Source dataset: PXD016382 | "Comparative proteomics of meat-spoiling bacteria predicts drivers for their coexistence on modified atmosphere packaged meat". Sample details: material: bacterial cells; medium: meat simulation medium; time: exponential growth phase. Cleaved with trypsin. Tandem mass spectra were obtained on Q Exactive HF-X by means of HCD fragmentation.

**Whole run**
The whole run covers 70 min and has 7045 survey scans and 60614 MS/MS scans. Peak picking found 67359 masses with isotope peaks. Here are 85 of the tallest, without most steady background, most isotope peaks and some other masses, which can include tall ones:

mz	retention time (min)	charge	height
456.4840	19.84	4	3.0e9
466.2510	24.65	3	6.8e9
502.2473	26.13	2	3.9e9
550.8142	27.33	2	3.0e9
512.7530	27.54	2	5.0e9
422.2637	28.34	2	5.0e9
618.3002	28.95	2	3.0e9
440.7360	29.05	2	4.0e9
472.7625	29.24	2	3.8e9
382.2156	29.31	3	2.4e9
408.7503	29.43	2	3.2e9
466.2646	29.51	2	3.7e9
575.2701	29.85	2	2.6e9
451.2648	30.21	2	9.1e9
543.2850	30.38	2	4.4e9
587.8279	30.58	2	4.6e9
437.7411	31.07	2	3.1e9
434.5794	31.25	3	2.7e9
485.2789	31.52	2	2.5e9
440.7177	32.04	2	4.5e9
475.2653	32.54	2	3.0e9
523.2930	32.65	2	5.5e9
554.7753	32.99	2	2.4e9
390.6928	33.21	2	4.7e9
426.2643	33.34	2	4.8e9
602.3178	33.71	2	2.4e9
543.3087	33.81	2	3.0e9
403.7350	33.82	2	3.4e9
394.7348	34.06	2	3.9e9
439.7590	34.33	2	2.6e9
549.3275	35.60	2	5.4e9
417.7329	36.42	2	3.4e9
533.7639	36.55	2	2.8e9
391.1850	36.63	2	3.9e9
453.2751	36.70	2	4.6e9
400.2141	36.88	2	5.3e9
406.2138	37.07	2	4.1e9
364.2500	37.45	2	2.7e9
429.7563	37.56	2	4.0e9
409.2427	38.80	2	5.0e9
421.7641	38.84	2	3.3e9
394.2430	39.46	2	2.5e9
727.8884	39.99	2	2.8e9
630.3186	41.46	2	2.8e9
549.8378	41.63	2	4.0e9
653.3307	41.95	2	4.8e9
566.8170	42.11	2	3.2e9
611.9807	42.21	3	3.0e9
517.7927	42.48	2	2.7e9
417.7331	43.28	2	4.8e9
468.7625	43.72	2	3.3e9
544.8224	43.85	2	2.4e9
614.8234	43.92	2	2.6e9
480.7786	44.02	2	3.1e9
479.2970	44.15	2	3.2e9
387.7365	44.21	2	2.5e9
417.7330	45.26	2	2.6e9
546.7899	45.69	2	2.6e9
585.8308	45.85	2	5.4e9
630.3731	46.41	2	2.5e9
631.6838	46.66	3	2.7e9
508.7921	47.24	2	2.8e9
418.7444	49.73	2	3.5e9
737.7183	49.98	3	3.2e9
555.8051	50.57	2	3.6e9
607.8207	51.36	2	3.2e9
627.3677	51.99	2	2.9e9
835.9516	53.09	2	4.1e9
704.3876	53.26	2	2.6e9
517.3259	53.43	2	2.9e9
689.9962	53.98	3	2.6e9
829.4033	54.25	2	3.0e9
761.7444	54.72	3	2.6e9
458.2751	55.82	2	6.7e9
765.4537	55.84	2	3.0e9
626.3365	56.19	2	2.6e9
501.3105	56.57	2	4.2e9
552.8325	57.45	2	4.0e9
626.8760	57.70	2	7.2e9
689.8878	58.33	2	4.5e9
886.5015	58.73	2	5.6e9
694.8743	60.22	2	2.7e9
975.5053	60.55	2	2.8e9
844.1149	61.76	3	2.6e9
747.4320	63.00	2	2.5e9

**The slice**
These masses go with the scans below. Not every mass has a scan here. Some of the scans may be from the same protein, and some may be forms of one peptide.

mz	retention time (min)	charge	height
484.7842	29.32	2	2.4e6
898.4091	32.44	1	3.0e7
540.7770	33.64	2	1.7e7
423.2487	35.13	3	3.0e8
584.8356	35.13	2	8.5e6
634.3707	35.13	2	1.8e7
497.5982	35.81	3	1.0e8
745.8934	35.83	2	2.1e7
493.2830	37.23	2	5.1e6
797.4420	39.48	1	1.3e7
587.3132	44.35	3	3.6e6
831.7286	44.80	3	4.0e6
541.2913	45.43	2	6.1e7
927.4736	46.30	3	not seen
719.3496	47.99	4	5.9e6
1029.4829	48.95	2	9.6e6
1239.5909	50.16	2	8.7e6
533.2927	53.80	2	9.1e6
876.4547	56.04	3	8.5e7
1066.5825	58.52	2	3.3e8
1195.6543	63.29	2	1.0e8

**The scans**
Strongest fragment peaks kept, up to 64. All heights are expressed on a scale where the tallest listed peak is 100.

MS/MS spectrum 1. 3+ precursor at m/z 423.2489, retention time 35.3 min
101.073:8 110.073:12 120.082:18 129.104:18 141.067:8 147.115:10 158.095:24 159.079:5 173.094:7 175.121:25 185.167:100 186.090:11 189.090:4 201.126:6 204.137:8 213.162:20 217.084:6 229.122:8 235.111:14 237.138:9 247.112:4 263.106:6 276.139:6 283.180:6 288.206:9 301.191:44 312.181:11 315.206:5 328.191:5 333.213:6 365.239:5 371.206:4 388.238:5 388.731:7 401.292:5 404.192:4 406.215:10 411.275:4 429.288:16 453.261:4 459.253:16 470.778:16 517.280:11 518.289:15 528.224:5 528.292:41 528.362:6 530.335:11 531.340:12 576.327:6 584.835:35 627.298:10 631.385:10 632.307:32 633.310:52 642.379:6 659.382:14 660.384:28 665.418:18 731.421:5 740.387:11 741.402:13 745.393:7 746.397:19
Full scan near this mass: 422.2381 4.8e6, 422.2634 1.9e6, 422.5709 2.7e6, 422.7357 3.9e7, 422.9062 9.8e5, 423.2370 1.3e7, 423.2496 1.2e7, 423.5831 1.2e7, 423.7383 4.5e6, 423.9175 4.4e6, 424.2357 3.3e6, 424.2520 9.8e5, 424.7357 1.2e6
Peak annotations:
101.07	immonium Q
110.07	immonium H
120.08	immonium F
129.10	y1-H2O
147.12	y1
185.17	a2
201.13	int LD-CO
204.14	y2
213.16	b2
229.12	int LD
235.11	int DF-CO
237.14	int HV
263.11	int DF
276.14	int FQ
283.18	y3-H2O
301.19	y3
328.19	b3
333.21	y6++
388.73	y7-NH3++
411.28	y4-H2O
429.29	y4
470.78	y8++
528.22	int DFQH
528.29	y9++
528.36	y5
576.33	y10-NH3++
584.84	y10++
665.42	y6
740.39	b6
Putative peptide: VLDFQHVKPGK
Assignment confidence: 99%
From: Elongation factor P (efp, A0A9Q3SXD3)

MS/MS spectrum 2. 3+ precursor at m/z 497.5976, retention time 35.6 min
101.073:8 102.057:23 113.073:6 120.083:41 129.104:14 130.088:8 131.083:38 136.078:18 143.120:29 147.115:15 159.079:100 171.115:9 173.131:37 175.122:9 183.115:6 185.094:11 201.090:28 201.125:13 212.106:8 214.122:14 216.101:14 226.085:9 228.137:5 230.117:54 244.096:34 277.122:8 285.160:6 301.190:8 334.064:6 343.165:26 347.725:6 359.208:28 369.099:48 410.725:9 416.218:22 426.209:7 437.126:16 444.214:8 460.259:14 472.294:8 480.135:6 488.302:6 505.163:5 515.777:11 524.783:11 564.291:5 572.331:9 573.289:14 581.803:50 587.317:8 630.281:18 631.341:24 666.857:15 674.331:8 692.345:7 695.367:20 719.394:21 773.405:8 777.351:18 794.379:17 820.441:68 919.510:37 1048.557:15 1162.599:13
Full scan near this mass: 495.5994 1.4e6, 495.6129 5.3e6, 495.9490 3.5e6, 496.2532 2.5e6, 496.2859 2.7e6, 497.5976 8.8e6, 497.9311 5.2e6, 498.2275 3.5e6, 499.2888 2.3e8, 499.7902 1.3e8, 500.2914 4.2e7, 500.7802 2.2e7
Peak annotations:
102.06	immonium E
120.08	immonium F
129.10	y1-H2O
130.09	y1-NH3
131.08	a2
143.12	int AV-CO
147.12	y1
159.08	b2
171.12	int AV
173.13	int VT-CO
183.12	int VT-H2O
201.13	int VT
212.11	b3-H2O
214.12	int VN
216.10	int NE-CO
226.09	int NE-H2O
228.14	int GAV
230.12	b3
244.10	int NE
285.16	int AVN
343.17	int VNE
410.73	y7++
416.22	y4
444.21	int NEVT
460.26	y8++
515.78	y9-H2O++
524.78	y9++
573.29	y10-NH3++
581.80	y10++
631.34	y11++
666.86	y12++
695.37	y13++
719.39	y6
820.44	y7
919.51	y8
1048.56	y9
1162.60	y10
Putative peptide: TGAVNEVTFRPGDK
Assignment confidence: 99%
From: Elongation factor P (efp, A0A9Q3SXD3)

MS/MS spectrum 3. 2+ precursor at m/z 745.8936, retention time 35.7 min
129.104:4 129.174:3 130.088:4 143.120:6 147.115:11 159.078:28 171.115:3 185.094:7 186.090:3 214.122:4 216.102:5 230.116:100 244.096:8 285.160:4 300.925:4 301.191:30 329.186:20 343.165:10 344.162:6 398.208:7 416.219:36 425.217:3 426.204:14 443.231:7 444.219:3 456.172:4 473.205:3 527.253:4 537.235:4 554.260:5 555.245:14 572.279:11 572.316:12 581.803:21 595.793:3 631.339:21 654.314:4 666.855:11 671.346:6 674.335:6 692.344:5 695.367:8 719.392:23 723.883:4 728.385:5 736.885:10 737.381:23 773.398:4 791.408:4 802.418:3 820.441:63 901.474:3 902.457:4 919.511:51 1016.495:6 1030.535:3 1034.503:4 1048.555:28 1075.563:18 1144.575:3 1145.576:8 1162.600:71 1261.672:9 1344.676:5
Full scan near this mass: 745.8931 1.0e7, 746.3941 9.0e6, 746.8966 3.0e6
The same neutral mass as scan 2, in a different charge state and at about the same time. Recurring here: scan 2's y7, y8, y9, y10, y10++, y11++, y12++ and y13++.
Peak annotations:
129.10	y1-H2O
130.09	y1-NH3
143.12	int AV-CO
147.12	y1
159.08	b2
171.12	int AV
214.12	int VN
216.10	int NE-CO
230.12	b3
244.10	int NE
285.16	int AVN
301.19	a4
329.19	b4
343.17	int VNE
398.21	y4-H2O
416.22	y4
425.22	b5-H2O
426.20	b5-NH3
443.23	b5
554.26	b6-H2O
555.25	b6-NH3
572.28	b6
581.80	y10++
631.34	y11++
654.31	b7-NH3
666.86	y12++
671.35	b7
695.37	y13++
719.39	y6
736.89	precursor-H2O++
737.38	precursor-NH3++
820.44	y7
919.51	y8
1030.54	y9-H2O
1048.56	y9
1075.56	b10
1145.58	y10-NH3
1162.60	y10
1261.67	y11
1344.68	b13
Putative peptide: TGAVNEVTFRPGDK
Assignment confidence: 99%
From: Elongation factor P (efp, A0A9Q3SXD3)

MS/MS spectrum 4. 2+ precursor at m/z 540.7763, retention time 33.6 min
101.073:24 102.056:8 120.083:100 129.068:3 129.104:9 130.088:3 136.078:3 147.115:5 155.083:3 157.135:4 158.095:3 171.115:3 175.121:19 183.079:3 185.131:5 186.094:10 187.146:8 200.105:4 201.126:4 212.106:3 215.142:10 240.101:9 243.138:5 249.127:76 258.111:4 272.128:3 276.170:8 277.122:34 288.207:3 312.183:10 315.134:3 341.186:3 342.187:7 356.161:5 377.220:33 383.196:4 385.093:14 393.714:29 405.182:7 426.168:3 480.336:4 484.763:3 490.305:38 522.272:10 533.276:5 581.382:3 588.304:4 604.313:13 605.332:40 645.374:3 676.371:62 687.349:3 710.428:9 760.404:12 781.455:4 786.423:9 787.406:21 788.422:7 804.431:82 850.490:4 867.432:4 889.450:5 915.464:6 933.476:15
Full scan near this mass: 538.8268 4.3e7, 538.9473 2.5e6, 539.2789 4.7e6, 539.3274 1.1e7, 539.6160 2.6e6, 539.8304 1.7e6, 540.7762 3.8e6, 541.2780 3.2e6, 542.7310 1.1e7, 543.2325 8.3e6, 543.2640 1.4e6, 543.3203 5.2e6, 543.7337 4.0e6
Peak annotations:
101.07	immonium Q
102.06	immonium E
120.08	immonium F
158.10	y1-NH3
175.12	y1
187.15	int IT-CO
200.11	int QA
215.14	int IT
240.10	int EQ-H2O
249.13	a2
258.11	int EQ
276.17	y2
277.12	b2
315.13	int QAD
377.22	y3
393.71	y7-H2O++
405.18	b3
490.31	y4
588.30	y5-NH3
605.33	y5
676.37	y6
786.42	y7-H2O
787.41	y7-NH3
804.43	y7
915.46	y8-H2O
933.48	y8
Putative peptide: FEQADITTR
Assignment confidence: 99%
From: Elongation factor P (efp, A0A9Q3SXD3)

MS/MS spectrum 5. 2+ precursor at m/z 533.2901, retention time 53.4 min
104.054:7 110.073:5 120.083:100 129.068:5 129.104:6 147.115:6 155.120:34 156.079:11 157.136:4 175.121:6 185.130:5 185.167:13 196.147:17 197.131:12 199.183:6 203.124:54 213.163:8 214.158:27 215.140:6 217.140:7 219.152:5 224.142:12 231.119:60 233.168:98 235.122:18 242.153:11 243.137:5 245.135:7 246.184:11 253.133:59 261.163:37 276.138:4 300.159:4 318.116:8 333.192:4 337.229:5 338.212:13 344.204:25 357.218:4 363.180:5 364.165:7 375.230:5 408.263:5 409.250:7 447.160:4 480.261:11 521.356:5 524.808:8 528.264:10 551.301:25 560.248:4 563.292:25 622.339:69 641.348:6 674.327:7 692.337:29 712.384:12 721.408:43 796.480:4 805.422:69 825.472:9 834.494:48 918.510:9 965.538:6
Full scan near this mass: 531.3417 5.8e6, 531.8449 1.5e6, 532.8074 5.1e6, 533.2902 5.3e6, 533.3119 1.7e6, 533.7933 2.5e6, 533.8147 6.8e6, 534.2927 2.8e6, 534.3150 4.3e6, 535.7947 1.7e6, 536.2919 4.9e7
Peak annotations:
104.05	immonium M
120.08	immonium F
129.10	y1-H2O
147.12	y1
233.17	a2
246.18	y2
261.16	b2
300.16	int LEG
318.12	int EGM
357.22	y3-H2O
375.23	y3
447.16	int EGME
563.29	y5
674.33	y6-H2O
692.34	y6
805.42	y7
918.51	y8
Putative peptide: FLLEGMEVK
Assignment confidence: 90%
From: Elongation factor P (efp, A0A9Q3SXD3)

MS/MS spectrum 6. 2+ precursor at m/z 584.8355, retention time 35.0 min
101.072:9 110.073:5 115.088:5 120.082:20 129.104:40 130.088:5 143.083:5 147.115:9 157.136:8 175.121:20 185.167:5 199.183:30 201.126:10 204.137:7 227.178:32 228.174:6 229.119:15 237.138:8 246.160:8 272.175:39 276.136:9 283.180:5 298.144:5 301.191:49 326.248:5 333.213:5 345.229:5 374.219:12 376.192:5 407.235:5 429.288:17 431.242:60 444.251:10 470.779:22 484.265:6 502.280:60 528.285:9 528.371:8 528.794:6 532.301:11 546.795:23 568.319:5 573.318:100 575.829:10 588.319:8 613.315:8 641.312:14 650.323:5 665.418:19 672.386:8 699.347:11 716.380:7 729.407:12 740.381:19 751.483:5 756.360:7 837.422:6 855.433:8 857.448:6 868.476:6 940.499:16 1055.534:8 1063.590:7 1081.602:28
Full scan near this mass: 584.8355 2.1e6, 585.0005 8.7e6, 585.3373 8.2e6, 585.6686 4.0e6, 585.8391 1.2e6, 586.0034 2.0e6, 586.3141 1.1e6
Relative to scan 1, the neutral mass is about 99.07 Da lighter. The two peak together, so the shorter may have broken off the longer in the ion source. Recurring here: that scan's y1, y2, y3, y4, y6, y6++ and y8++. Shifted by that mass: that scan's b3 to 229.12 (b2 here), b6 to 641.31 (b5 here).
Peak annotations:
101.07	immonium Q
110.07	immonium H
120.08	immonium F
129.10	y1-H2O
130.09	y1-NH3
147.12	y1
201.13	a2
204.14	y2
229.12	b2
283.18	y3-H2O
301.19	y3
333.21	y6++
376.19	b3
429.29	y4
470.78	y8++
575.83	precursor-H2O++
613.32	a5
641.31	b5
665.42	y6
740.38	b6
868.48	b7
Putative peptide: LDFQHVKPGK
Assignment confidence: 99%
From: Elongation factor P (efp, A0A9Q3SXD3)

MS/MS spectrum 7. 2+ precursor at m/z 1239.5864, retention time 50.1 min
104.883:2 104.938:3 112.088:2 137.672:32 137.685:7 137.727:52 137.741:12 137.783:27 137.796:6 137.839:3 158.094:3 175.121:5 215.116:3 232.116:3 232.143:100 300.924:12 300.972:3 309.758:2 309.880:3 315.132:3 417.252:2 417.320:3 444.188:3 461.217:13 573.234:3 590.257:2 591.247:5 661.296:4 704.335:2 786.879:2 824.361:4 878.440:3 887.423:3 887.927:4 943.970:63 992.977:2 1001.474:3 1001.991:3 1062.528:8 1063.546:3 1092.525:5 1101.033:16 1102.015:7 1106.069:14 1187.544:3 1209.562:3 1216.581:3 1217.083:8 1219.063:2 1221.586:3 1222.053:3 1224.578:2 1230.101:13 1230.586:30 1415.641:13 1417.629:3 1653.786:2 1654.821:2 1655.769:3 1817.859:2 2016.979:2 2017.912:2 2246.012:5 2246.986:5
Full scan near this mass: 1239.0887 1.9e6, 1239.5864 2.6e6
Peak annotations:
112.09	immonium R-NH3
158.09	y1-NH3
175.12	y1
215.12	y2-NH3
232.14	y2
315.13	int QAD
444.19	y4-NH3
461.22	y4
573.23	b5-H2O
590.26	y5
591.25	b5
661.30	y6
704.34	b6
824.36	y7
887.42	y15++
887.93	y15++ 13C
943.97	y16++
992.98	y17-NH3++
1001.47	y17++
1062.53	b9
1092.53	y19-NH3++
1101.03	y19++
1187.54	y10
1230.10	precursor-H2O++
1230.59	precursor-NH3++
1415.64	y12
1653.79	b14
1655.77	y14-NH3
2016.98	b17
2246.01	b19
Putative peptide: FEQADITTRPMSYLYAENDGR with an M+1 precursor
Assignment confidence: 90%
From: Elongation factor P (efp, A0A9Q3SXD3)

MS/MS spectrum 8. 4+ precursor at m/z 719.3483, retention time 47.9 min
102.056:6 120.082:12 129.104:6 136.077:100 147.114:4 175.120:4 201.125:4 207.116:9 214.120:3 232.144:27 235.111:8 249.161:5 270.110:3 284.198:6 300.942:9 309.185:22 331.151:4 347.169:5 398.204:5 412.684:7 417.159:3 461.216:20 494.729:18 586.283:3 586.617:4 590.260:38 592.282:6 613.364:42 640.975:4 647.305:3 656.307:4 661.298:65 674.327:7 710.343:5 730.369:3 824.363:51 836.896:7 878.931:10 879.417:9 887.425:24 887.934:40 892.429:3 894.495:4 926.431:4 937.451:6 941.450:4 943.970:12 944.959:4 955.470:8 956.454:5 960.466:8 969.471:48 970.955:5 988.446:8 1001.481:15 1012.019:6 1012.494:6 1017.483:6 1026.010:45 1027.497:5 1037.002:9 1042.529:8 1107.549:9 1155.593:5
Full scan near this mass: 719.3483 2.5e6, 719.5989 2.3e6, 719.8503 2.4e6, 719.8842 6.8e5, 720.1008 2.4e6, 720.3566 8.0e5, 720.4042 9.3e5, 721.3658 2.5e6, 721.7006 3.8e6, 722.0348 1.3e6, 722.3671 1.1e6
Peak annotations:
102.06	immonium E
120.08	immonium F
136.08	immonium Y
175.12	y1
207.12	int YA-CO
232.14	y2
235.11	int YA
270.11	b3
331.15	y6++
347.17	y3
398.20	b4
412.68	y7++
461.22	y4
494.73	b9++
590.26	y5
592.28	b16+++
656.31	b6-H2O
661.30	y6
674.33	b6
730.37	b13++
824.36	y7
836.90	y14++
878.93	b16-H2O++
879.42	b16-NH3++
887.43	y15++
887.93	b16++
926.43	y24+++
937.45	y8
943.97	y16++
960.47	b17-H2O++
969.47	b17++
988.45	b9
1001.48	y17++
1017.48	b18-NH3++
1026.01	b18++
1037.00	y18++
1107.55	b19++
Putative peptide: PGDKFEQADITTRPMSYLYAENDGR
Assignment confidence: 99%
From: Elongation factor P (efp, A0A9Q3SXD3)

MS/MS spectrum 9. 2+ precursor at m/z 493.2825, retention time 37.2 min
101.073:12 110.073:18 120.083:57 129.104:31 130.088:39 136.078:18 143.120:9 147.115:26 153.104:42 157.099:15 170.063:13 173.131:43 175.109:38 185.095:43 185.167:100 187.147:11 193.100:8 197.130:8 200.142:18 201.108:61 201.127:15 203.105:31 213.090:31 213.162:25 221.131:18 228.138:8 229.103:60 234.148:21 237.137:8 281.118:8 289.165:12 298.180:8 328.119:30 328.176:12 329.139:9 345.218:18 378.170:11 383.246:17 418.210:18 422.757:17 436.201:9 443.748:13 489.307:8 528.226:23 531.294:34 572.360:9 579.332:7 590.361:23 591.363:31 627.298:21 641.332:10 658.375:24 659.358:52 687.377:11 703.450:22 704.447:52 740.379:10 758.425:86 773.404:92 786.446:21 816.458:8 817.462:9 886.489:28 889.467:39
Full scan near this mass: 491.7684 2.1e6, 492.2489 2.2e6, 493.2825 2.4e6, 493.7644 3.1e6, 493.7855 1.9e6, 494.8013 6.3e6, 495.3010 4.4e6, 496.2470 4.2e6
Against scan 1, this peptide measures about 282.17 Da lighter. The peaks in common include scan 1's b2, b6 and y1. Moved by the same mass, divided by the ion's charge: scan 1's y6 to 383.25 (y3 here), y10++ to 443.75 (y7++ here).
Peak annotations:
101.07	immonium Q
110.07	immonium H
120.08	immonium F
129.10	y1-H2O
130.09	y1-NH3
147.12	y1
185.17	a2
213.16	b2
383.25	y3
443.75	y7++
528.23	int DFQH
658.38	y5
740.38	b6
773.40	y6
886.49	y7
Putative peptide: VLDFQHVK
Assignment confidence: 99%
From: Elongation factor P (efp, A0A9Q3SXD3)

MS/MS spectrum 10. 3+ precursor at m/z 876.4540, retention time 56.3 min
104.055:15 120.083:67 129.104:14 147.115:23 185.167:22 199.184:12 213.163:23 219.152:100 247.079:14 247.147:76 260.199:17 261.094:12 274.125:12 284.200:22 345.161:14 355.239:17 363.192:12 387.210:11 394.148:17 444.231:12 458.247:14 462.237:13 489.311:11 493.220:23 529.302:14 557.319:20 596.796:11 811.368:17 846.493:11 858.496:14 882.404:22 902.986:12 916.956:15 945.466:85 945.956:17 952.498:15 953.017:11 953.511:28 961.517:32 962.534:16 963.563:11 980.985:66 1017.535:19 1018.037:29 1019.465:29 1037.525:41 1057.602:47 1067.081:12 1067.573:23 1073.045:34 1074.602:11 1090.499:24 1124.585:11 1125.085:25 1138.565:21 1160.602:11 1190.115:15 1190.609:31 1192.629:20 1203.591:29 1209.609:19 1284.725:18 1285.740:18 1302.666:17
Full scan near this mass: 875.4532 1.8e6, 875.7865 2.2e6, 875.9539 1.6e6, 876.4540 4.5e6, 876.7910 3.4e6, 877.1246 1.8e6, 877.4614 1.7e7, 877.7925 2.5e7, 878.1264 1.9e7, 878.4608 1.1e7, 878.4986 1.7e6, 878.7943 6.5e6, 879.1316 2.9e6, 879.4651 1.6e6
Peak annotations:
104.06	immonium M
120.08	immonium F
129.10	y1-H2O
147.12	y1
219.15	a2
247.15	b2
260.20	y2
394.15	int FMD
489.31	y5
493.22	b4
529.30	y10++
953.02	y17++
953.51	y17++ 13C
1017.54	y18++
1018.04	y18++ 13C
1057.60	y10
1067.08	y19++
1124.59	y20++
1125.09	y20++ 13C
1190.12	y21++
1190.61	y21++ 13C
1284.73	y12
Putative peptide: VFMDVETYEQVNLPDDKIASALK with an M+2 precursor
Assignment confidence: 90%
From: Elongation factor P (efp, A0A9Q3SXD3)

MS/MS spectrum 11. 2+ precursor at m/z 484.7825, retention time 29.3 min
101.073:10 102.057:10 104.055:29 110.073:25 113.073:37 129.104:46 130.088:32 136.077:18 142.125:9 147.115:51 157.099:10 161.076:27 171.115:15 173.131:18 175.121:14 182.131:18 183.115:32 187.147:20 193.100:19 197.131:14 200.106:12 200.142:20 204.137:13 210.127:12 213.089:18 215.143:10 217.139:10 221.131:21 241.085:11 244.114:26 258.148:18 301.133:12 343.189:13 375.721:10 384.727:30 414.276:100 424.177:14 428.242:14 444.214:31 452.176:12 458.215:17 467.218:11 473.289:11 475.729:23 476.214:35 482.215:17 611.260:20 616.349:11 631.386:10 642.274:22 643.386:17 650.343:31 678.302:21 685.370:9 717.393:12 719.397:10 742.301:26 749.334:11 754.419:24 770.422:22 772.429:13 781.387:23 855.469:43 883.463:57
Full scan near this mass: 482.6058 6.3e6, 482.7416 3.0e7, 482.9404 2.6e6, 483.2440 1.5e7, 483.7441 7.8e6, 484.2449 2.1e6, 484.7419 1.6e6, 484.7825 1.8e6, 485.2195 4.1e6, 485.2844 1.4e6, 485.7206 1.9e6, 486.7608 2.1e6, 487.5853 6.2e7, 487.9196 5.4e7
Peak annotations:
101.07	immonium Q
102.06	immonium E
129.10	y1-H2O
130.09	y1-NH3
147.12	y1
197.13	b2
414.28	y4
428.24	y8++
643.39	y6
754.42	y7-H2O
772.43	y7
855.47	y8
Putative peptide: IT(-h2o)ETQPGIK
Assignment confidence: 75%
Alternative assignments: ITE(-h2o)TQPGIK, probability 15%
From: Elongation factor P (efp, A0A9Q3SXD3)

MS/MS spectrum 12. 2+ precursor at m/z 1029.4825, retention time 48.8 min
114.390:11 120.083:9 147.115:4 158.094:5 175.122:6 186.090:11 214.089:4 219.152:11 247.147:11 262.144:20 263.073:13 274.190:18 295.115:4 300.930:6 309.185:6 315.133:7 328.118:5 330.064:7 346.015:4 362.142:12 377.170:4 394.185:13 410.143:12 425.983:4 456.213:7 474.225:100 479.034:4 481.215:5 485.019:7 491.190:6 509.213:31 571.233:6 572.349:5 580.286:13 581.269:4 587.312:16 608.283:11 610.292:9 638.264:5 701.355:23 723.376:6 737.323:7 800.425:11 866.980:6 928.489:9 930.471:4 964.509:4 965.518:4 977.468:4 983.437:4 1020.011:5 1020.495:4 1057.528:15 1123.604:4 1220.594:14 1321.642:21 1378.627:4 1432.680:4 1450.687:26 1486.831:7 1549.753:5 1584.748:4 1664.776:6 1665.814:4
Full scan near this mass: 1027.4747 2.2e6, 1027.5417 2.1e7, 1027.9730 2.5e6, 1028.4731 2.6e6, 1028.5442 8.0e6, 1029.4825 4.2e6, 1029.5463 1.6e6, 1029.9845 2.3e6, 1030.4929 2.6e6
Peak annotations:
120.08	immonium F
147.12	y1
219.15	a2
247.15	b2
262.14	y2
263.07	int M(ox)D
295.12	int FM(ox)
328.12	int PDD
362.14	int M(ox)DV
377.17	y3
394.19	b3
410.14	int FM(ox)D
456.21	y4-H2O
474.23	y4
481.22	a4
491.19	int M(ox)DVE
509.21	b4
580.29	a5
587.31	y5
608.28	b5
701.36	y6
737.32	b6
800.43	y7
928.49	y8
983.44	b8-H2O
1057.53	y9
1220.59	y10
1321.64	y11
1432.68	y12-H2O
1450.69	y12
1549.75	y13
1584.75	b13
1664.78	y14
Putative peptide: VFM(ox)DVETYEQVNLPDDK
Assignment confidence: 99%
From: Elongation factor P (efp, A0A9Q3SXD3)

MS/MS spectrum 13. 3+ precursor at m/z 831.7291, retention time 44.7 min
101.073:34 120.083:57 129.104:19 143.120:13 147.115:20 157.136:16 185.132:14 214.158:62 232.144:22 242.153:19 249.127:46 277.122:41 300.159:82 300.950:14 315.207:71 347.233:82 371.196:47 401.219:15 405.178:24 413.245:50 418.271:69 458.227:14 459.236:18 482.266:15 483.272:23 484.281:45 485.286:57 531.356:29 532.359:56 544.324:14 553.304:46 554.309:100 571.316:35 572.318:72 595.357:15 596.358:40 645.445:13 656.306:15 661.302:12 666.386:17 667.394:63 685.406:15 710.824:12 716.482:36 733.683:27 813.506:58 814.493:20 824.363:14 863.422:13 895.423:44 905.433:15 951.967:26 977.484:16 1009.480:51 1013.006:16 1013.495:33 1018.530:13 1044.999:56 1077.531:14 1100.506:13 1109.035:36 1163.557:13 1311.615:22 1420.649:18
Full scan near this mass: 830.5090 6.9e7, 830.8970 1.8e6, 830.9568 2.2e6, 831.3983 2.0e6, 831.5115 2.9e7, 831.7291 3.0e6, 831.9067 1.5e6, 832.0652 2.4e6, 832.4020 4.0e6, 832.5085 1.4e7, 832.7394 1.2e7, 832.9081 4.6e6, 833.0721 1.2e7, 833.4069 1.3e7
Relative to scan 8, the neutral mass is about 381.20 Da lighter. Shared peaks include scan 8's y2, y6 and y7.
Peak annotations:
101.07	immonium Q
120.08	immonium F
232.14	y2
249.13	a2
277.12	b2
300.16	int ADI
405.18	b3
661.30	y6
824.36	y7
863.42	y15-CH4SO++
895.42	y15++
951.97	y16++
977.48	y17-CH4SO++
1009.48	y17++
1013.01	y18-CH4SO++
1045.00	y18++
1100.51	y9
1109.04	y19++
Putative peptide: FEQADITTRPM(ox)SYLYAENDGR
Assignment confidence: 90%
From: Elongation factor P (efp, A0A9Q3SXD3)

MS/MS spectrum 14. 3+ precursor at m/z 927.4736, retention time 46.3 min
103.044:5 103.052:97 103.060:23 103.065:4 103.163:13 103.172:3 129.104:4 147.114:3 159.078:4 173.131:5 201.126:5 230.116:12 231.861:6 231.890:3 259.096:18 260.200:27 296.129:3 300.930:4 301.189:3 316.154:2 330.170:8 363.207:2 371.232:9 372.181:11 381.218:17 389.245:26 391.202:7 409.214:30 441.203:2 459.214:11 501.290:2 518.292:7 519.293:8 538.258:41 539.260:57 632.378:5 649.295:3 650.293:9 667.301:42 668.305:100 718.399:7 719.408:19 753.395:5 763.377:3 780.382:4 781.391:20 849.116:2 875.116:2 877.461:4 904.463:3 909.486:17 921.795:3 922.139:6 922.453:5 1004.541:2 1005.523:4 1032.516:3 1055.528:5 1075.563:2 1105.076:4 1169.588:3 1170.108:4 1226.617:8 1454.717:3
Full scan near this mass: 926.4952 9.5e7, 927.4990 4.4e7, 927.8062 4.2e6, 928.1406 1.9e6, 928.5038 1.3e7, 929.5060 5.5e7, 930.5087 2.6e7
Compared with scan 3, the neutral mass is about 1289.63 Da heavier. The peaks in common include that scan's b2, b3 and b10. Shifted by that mass, divided by the ion's charge: scan 3's y10++ to 1226.62 (y21++ here).
Peak annotations:
159.08	b2
230.12	b3
718.40	y6
904.46	y8
921.80	precursor-NH3+++
1032.52	y9
1055.53	y18++
1075.56	b10
1105.08	y19++
1169.59	y20++
1226.62	y21++
Putative peptide: TGAVNEVTFRPGDKFEQADITTRPM
Assignment confidence: 90%
From: Elongation factor P (efp, A0A9Q3SXD3)

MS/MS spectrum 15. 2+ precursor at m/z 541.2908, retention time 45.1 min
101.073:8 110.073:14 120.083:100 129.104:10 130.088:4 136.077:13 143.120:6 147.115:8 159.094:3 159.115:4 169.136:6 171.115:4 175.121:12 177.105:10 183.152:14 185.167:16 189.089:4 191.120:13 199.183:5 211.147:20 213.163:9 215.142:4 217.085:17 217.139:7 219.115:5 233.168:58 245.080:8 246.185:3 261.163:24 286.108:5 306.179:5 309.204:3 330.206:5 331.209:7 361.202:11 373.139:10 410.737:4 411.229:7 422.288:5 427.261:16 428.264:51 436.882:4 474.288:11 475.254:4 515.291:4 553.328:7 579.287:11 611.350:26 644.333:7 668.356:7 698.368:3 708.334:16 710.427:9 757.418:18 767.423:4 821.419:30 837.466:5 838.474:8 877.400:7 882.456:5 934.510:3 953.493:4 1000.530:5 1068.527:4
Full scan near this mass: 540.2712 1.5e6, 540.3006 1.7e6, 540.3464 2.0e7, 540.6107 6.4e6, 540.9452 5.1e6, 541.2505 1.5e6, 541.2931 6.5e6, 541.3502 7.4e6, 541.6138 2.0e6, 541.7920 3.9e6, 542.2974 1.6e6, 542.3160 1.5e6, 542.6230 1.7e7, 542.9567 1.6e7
Relative to scan 5, this peptide measures about 16.00 Da heavier. Recurring here: scan 5's b2, y1 and y2. Moved by the same mass: that scan's y5 to 579.29, y6 to 708.33, y7 to 821.42, y8 to 934.51.
Peak annotations:
120.08	immonium F
129.10	y1-H2O
130.09	y1-NH3
147.12	y1
233.17	a2
246.19	y2
261.16	b2
515.29	y5-CH4SO
579.29	y5
644.33	y6-CH4SO
708.33	y6
757.42	y7-CH4SO
821.42	y7
934.51	y8
Putative peptide: FLLEGM(ox)EVK
Assignment confidence: 99%
From: Elongation factor P (efp, A0A9Q3SXD3)

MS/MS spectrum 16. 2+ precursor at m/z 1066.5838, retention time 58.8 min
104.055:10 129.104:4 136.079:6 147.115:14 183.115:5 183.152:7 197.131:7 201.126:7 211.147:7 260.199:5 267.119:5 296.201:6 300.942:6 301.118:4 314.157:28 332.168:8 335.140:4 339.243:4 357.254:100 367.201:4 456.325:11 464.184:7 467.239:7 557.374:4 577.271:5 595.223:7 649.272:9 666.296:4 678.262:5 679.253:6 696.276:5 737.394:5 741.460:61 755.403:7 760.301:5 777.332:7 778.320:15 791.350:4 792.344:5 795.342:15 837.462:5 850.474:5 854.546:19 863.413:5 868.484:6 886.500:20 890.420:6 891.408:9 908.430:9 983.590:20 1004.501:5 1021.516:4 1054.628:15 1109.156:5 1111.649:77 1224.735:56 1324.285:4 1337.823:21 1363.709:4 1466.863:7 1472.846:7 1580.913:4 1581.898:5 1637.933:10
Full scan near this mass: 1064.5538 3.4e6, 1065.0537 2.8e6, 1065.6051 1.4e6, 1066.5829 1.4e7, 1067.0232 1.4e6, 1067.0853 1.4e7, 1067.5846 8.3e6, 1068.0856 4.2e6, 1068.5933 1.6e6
Peak annotations:
104.06	immonium M
129.10	y1-H2O
136.08	immonium Y
147.12	y1
183.12	b2-H2O
183.15	int LP-CO
197.13	int VP
201.13	b2
211.15	int LP
260.20	y2
301.12	int GNE
314.16	b3-H2O
332.17	b3
335.14	int YGN
339.24	y3-H2O
357.25	y3
456.33	y4
464.18	int YGNE
557.37	y5
649.27	b6-NH3
666.30	b6
741.46	y7
777.33	b7-H2O
778.32	b7-NH3
795.34	b7
854.55	y8
890.42	b8-H2O
891.41	b8-NH3
908.43	b8
983.59	y9
1021.52	b9
1054.63	y10
1111.65	y11
1224.74	y12
1337.82	y13
1466.86	y14
1580.91	y15
1637.93	y16
Putative peptide: VTMYGNEILGAELPSTVPLK
Assignment confidence: 99%
From: Elongation factor P (efp, A0A9Q3SXD3)

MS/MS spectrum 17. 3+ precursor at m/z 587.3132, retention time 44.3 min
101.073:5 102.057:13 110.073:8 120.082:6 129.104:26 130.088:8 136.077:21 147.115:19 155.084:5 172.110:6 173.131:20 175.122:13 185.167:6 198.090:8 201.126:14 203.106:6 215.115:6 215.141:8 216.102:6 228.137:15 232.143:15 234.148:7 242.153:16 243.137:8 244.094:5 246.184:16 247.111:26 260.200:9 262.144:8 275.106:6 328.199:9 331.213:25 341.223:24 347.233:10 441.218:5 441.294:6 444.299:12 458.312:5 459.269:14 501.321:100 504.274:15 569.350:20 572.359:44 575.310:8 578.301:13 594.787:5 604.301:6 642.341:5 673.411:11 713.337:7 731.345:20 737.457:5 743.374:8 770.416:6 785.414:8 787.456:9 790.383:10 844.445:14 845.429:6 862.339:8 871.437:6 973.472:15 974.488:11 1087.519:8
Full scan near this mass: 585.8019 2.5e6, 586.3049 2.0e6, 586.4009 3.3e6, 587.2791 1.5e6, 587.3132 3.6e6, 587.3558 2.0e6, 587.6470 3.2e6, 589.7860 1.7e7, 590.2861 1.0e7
Peak annotations:
102.06	immonium E
110.07	immonium H
136.08	immonium Y
173.13	a2
175.12	y1
198.09	int NT-H2O
201.13	b2
215.12	y2-NH3
215.14	int EI-CO
216.10	int NT
232.14	y2
242.15	int AGL
243.14	int EI
244.09	int EN
328.20	y7-H2O++
331.21	y3
341.22	int AGLV
444.30	y4
501.32	y5
572.36	y6
594.79	b10++
673.41	y7
713.34	b6-H2O
731.35	b6
787.46	y8
973.47	b8
1087.52	b9
Putative peptide: SLYHTEIENTAGLVGR
Assignment confidence: 99%
From: OsmC family protein (C122C_1053, A0A9Q3SX29)

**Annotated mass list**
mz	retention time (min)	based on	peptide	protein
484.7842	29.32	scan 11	IT(-h2o)ETQPGIK (site uncertain)	efp
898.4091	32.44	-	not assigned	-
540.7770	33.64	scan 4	FEQADITTR	efp
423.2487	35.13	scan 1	VLDFQHVKPGK	efp
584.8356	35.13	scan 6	LDFQHVKPGK	efp
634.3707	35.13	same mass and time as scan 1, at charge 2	VLDFQHVKPGK	efp
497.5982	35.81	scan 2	TGAVNEVTFRPGDK	efp
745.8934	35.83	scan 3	TGAVNEVTFRPGDK	efp
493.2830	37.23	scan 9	VLDFQHVK	efp
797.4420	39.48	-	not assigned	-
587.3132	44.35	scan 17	SLYHTEIENTAGLVGR	OsmC family protein (A0A9Q3SX29)
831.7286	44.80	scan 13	FEQADITTRPM(ox)SYLYAENDGR	efp
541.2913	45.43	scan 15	FLLEGM(ox)EVK	efp
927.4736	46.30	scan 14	TGAVNEVTFRPGDKFEQADITTRPM	efp
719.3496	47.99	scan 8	PGDKFEQADITTRPMSYLYAENDGR	efp
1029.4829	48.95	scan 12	VFM(ox)DVETYEQVNLPDDK	efp
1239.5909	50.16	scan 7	FEQADITTRPMSYLYAENDGR with an M+1 precursor	efp
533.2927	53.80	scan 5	FLLEGMEVK	efp
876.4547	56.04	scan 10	VFMDVETYEQVNLPDDKIASALK with an M+2 precursor	efp
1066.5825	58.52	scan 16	VTMYGNEILGAELPSTVPLK	efp
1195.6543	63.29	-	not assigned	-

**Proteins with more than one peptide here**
- Scans 1, 2, 3, 4, 5, 6, 7, 8, 9, 10, 11, 12, 13, 14, 15 and 16: 13 peptides of Elongation factor P (efp, A0A9Q3SXD3). These scans cover residues 23-33 and 47-142 of its 186 residues.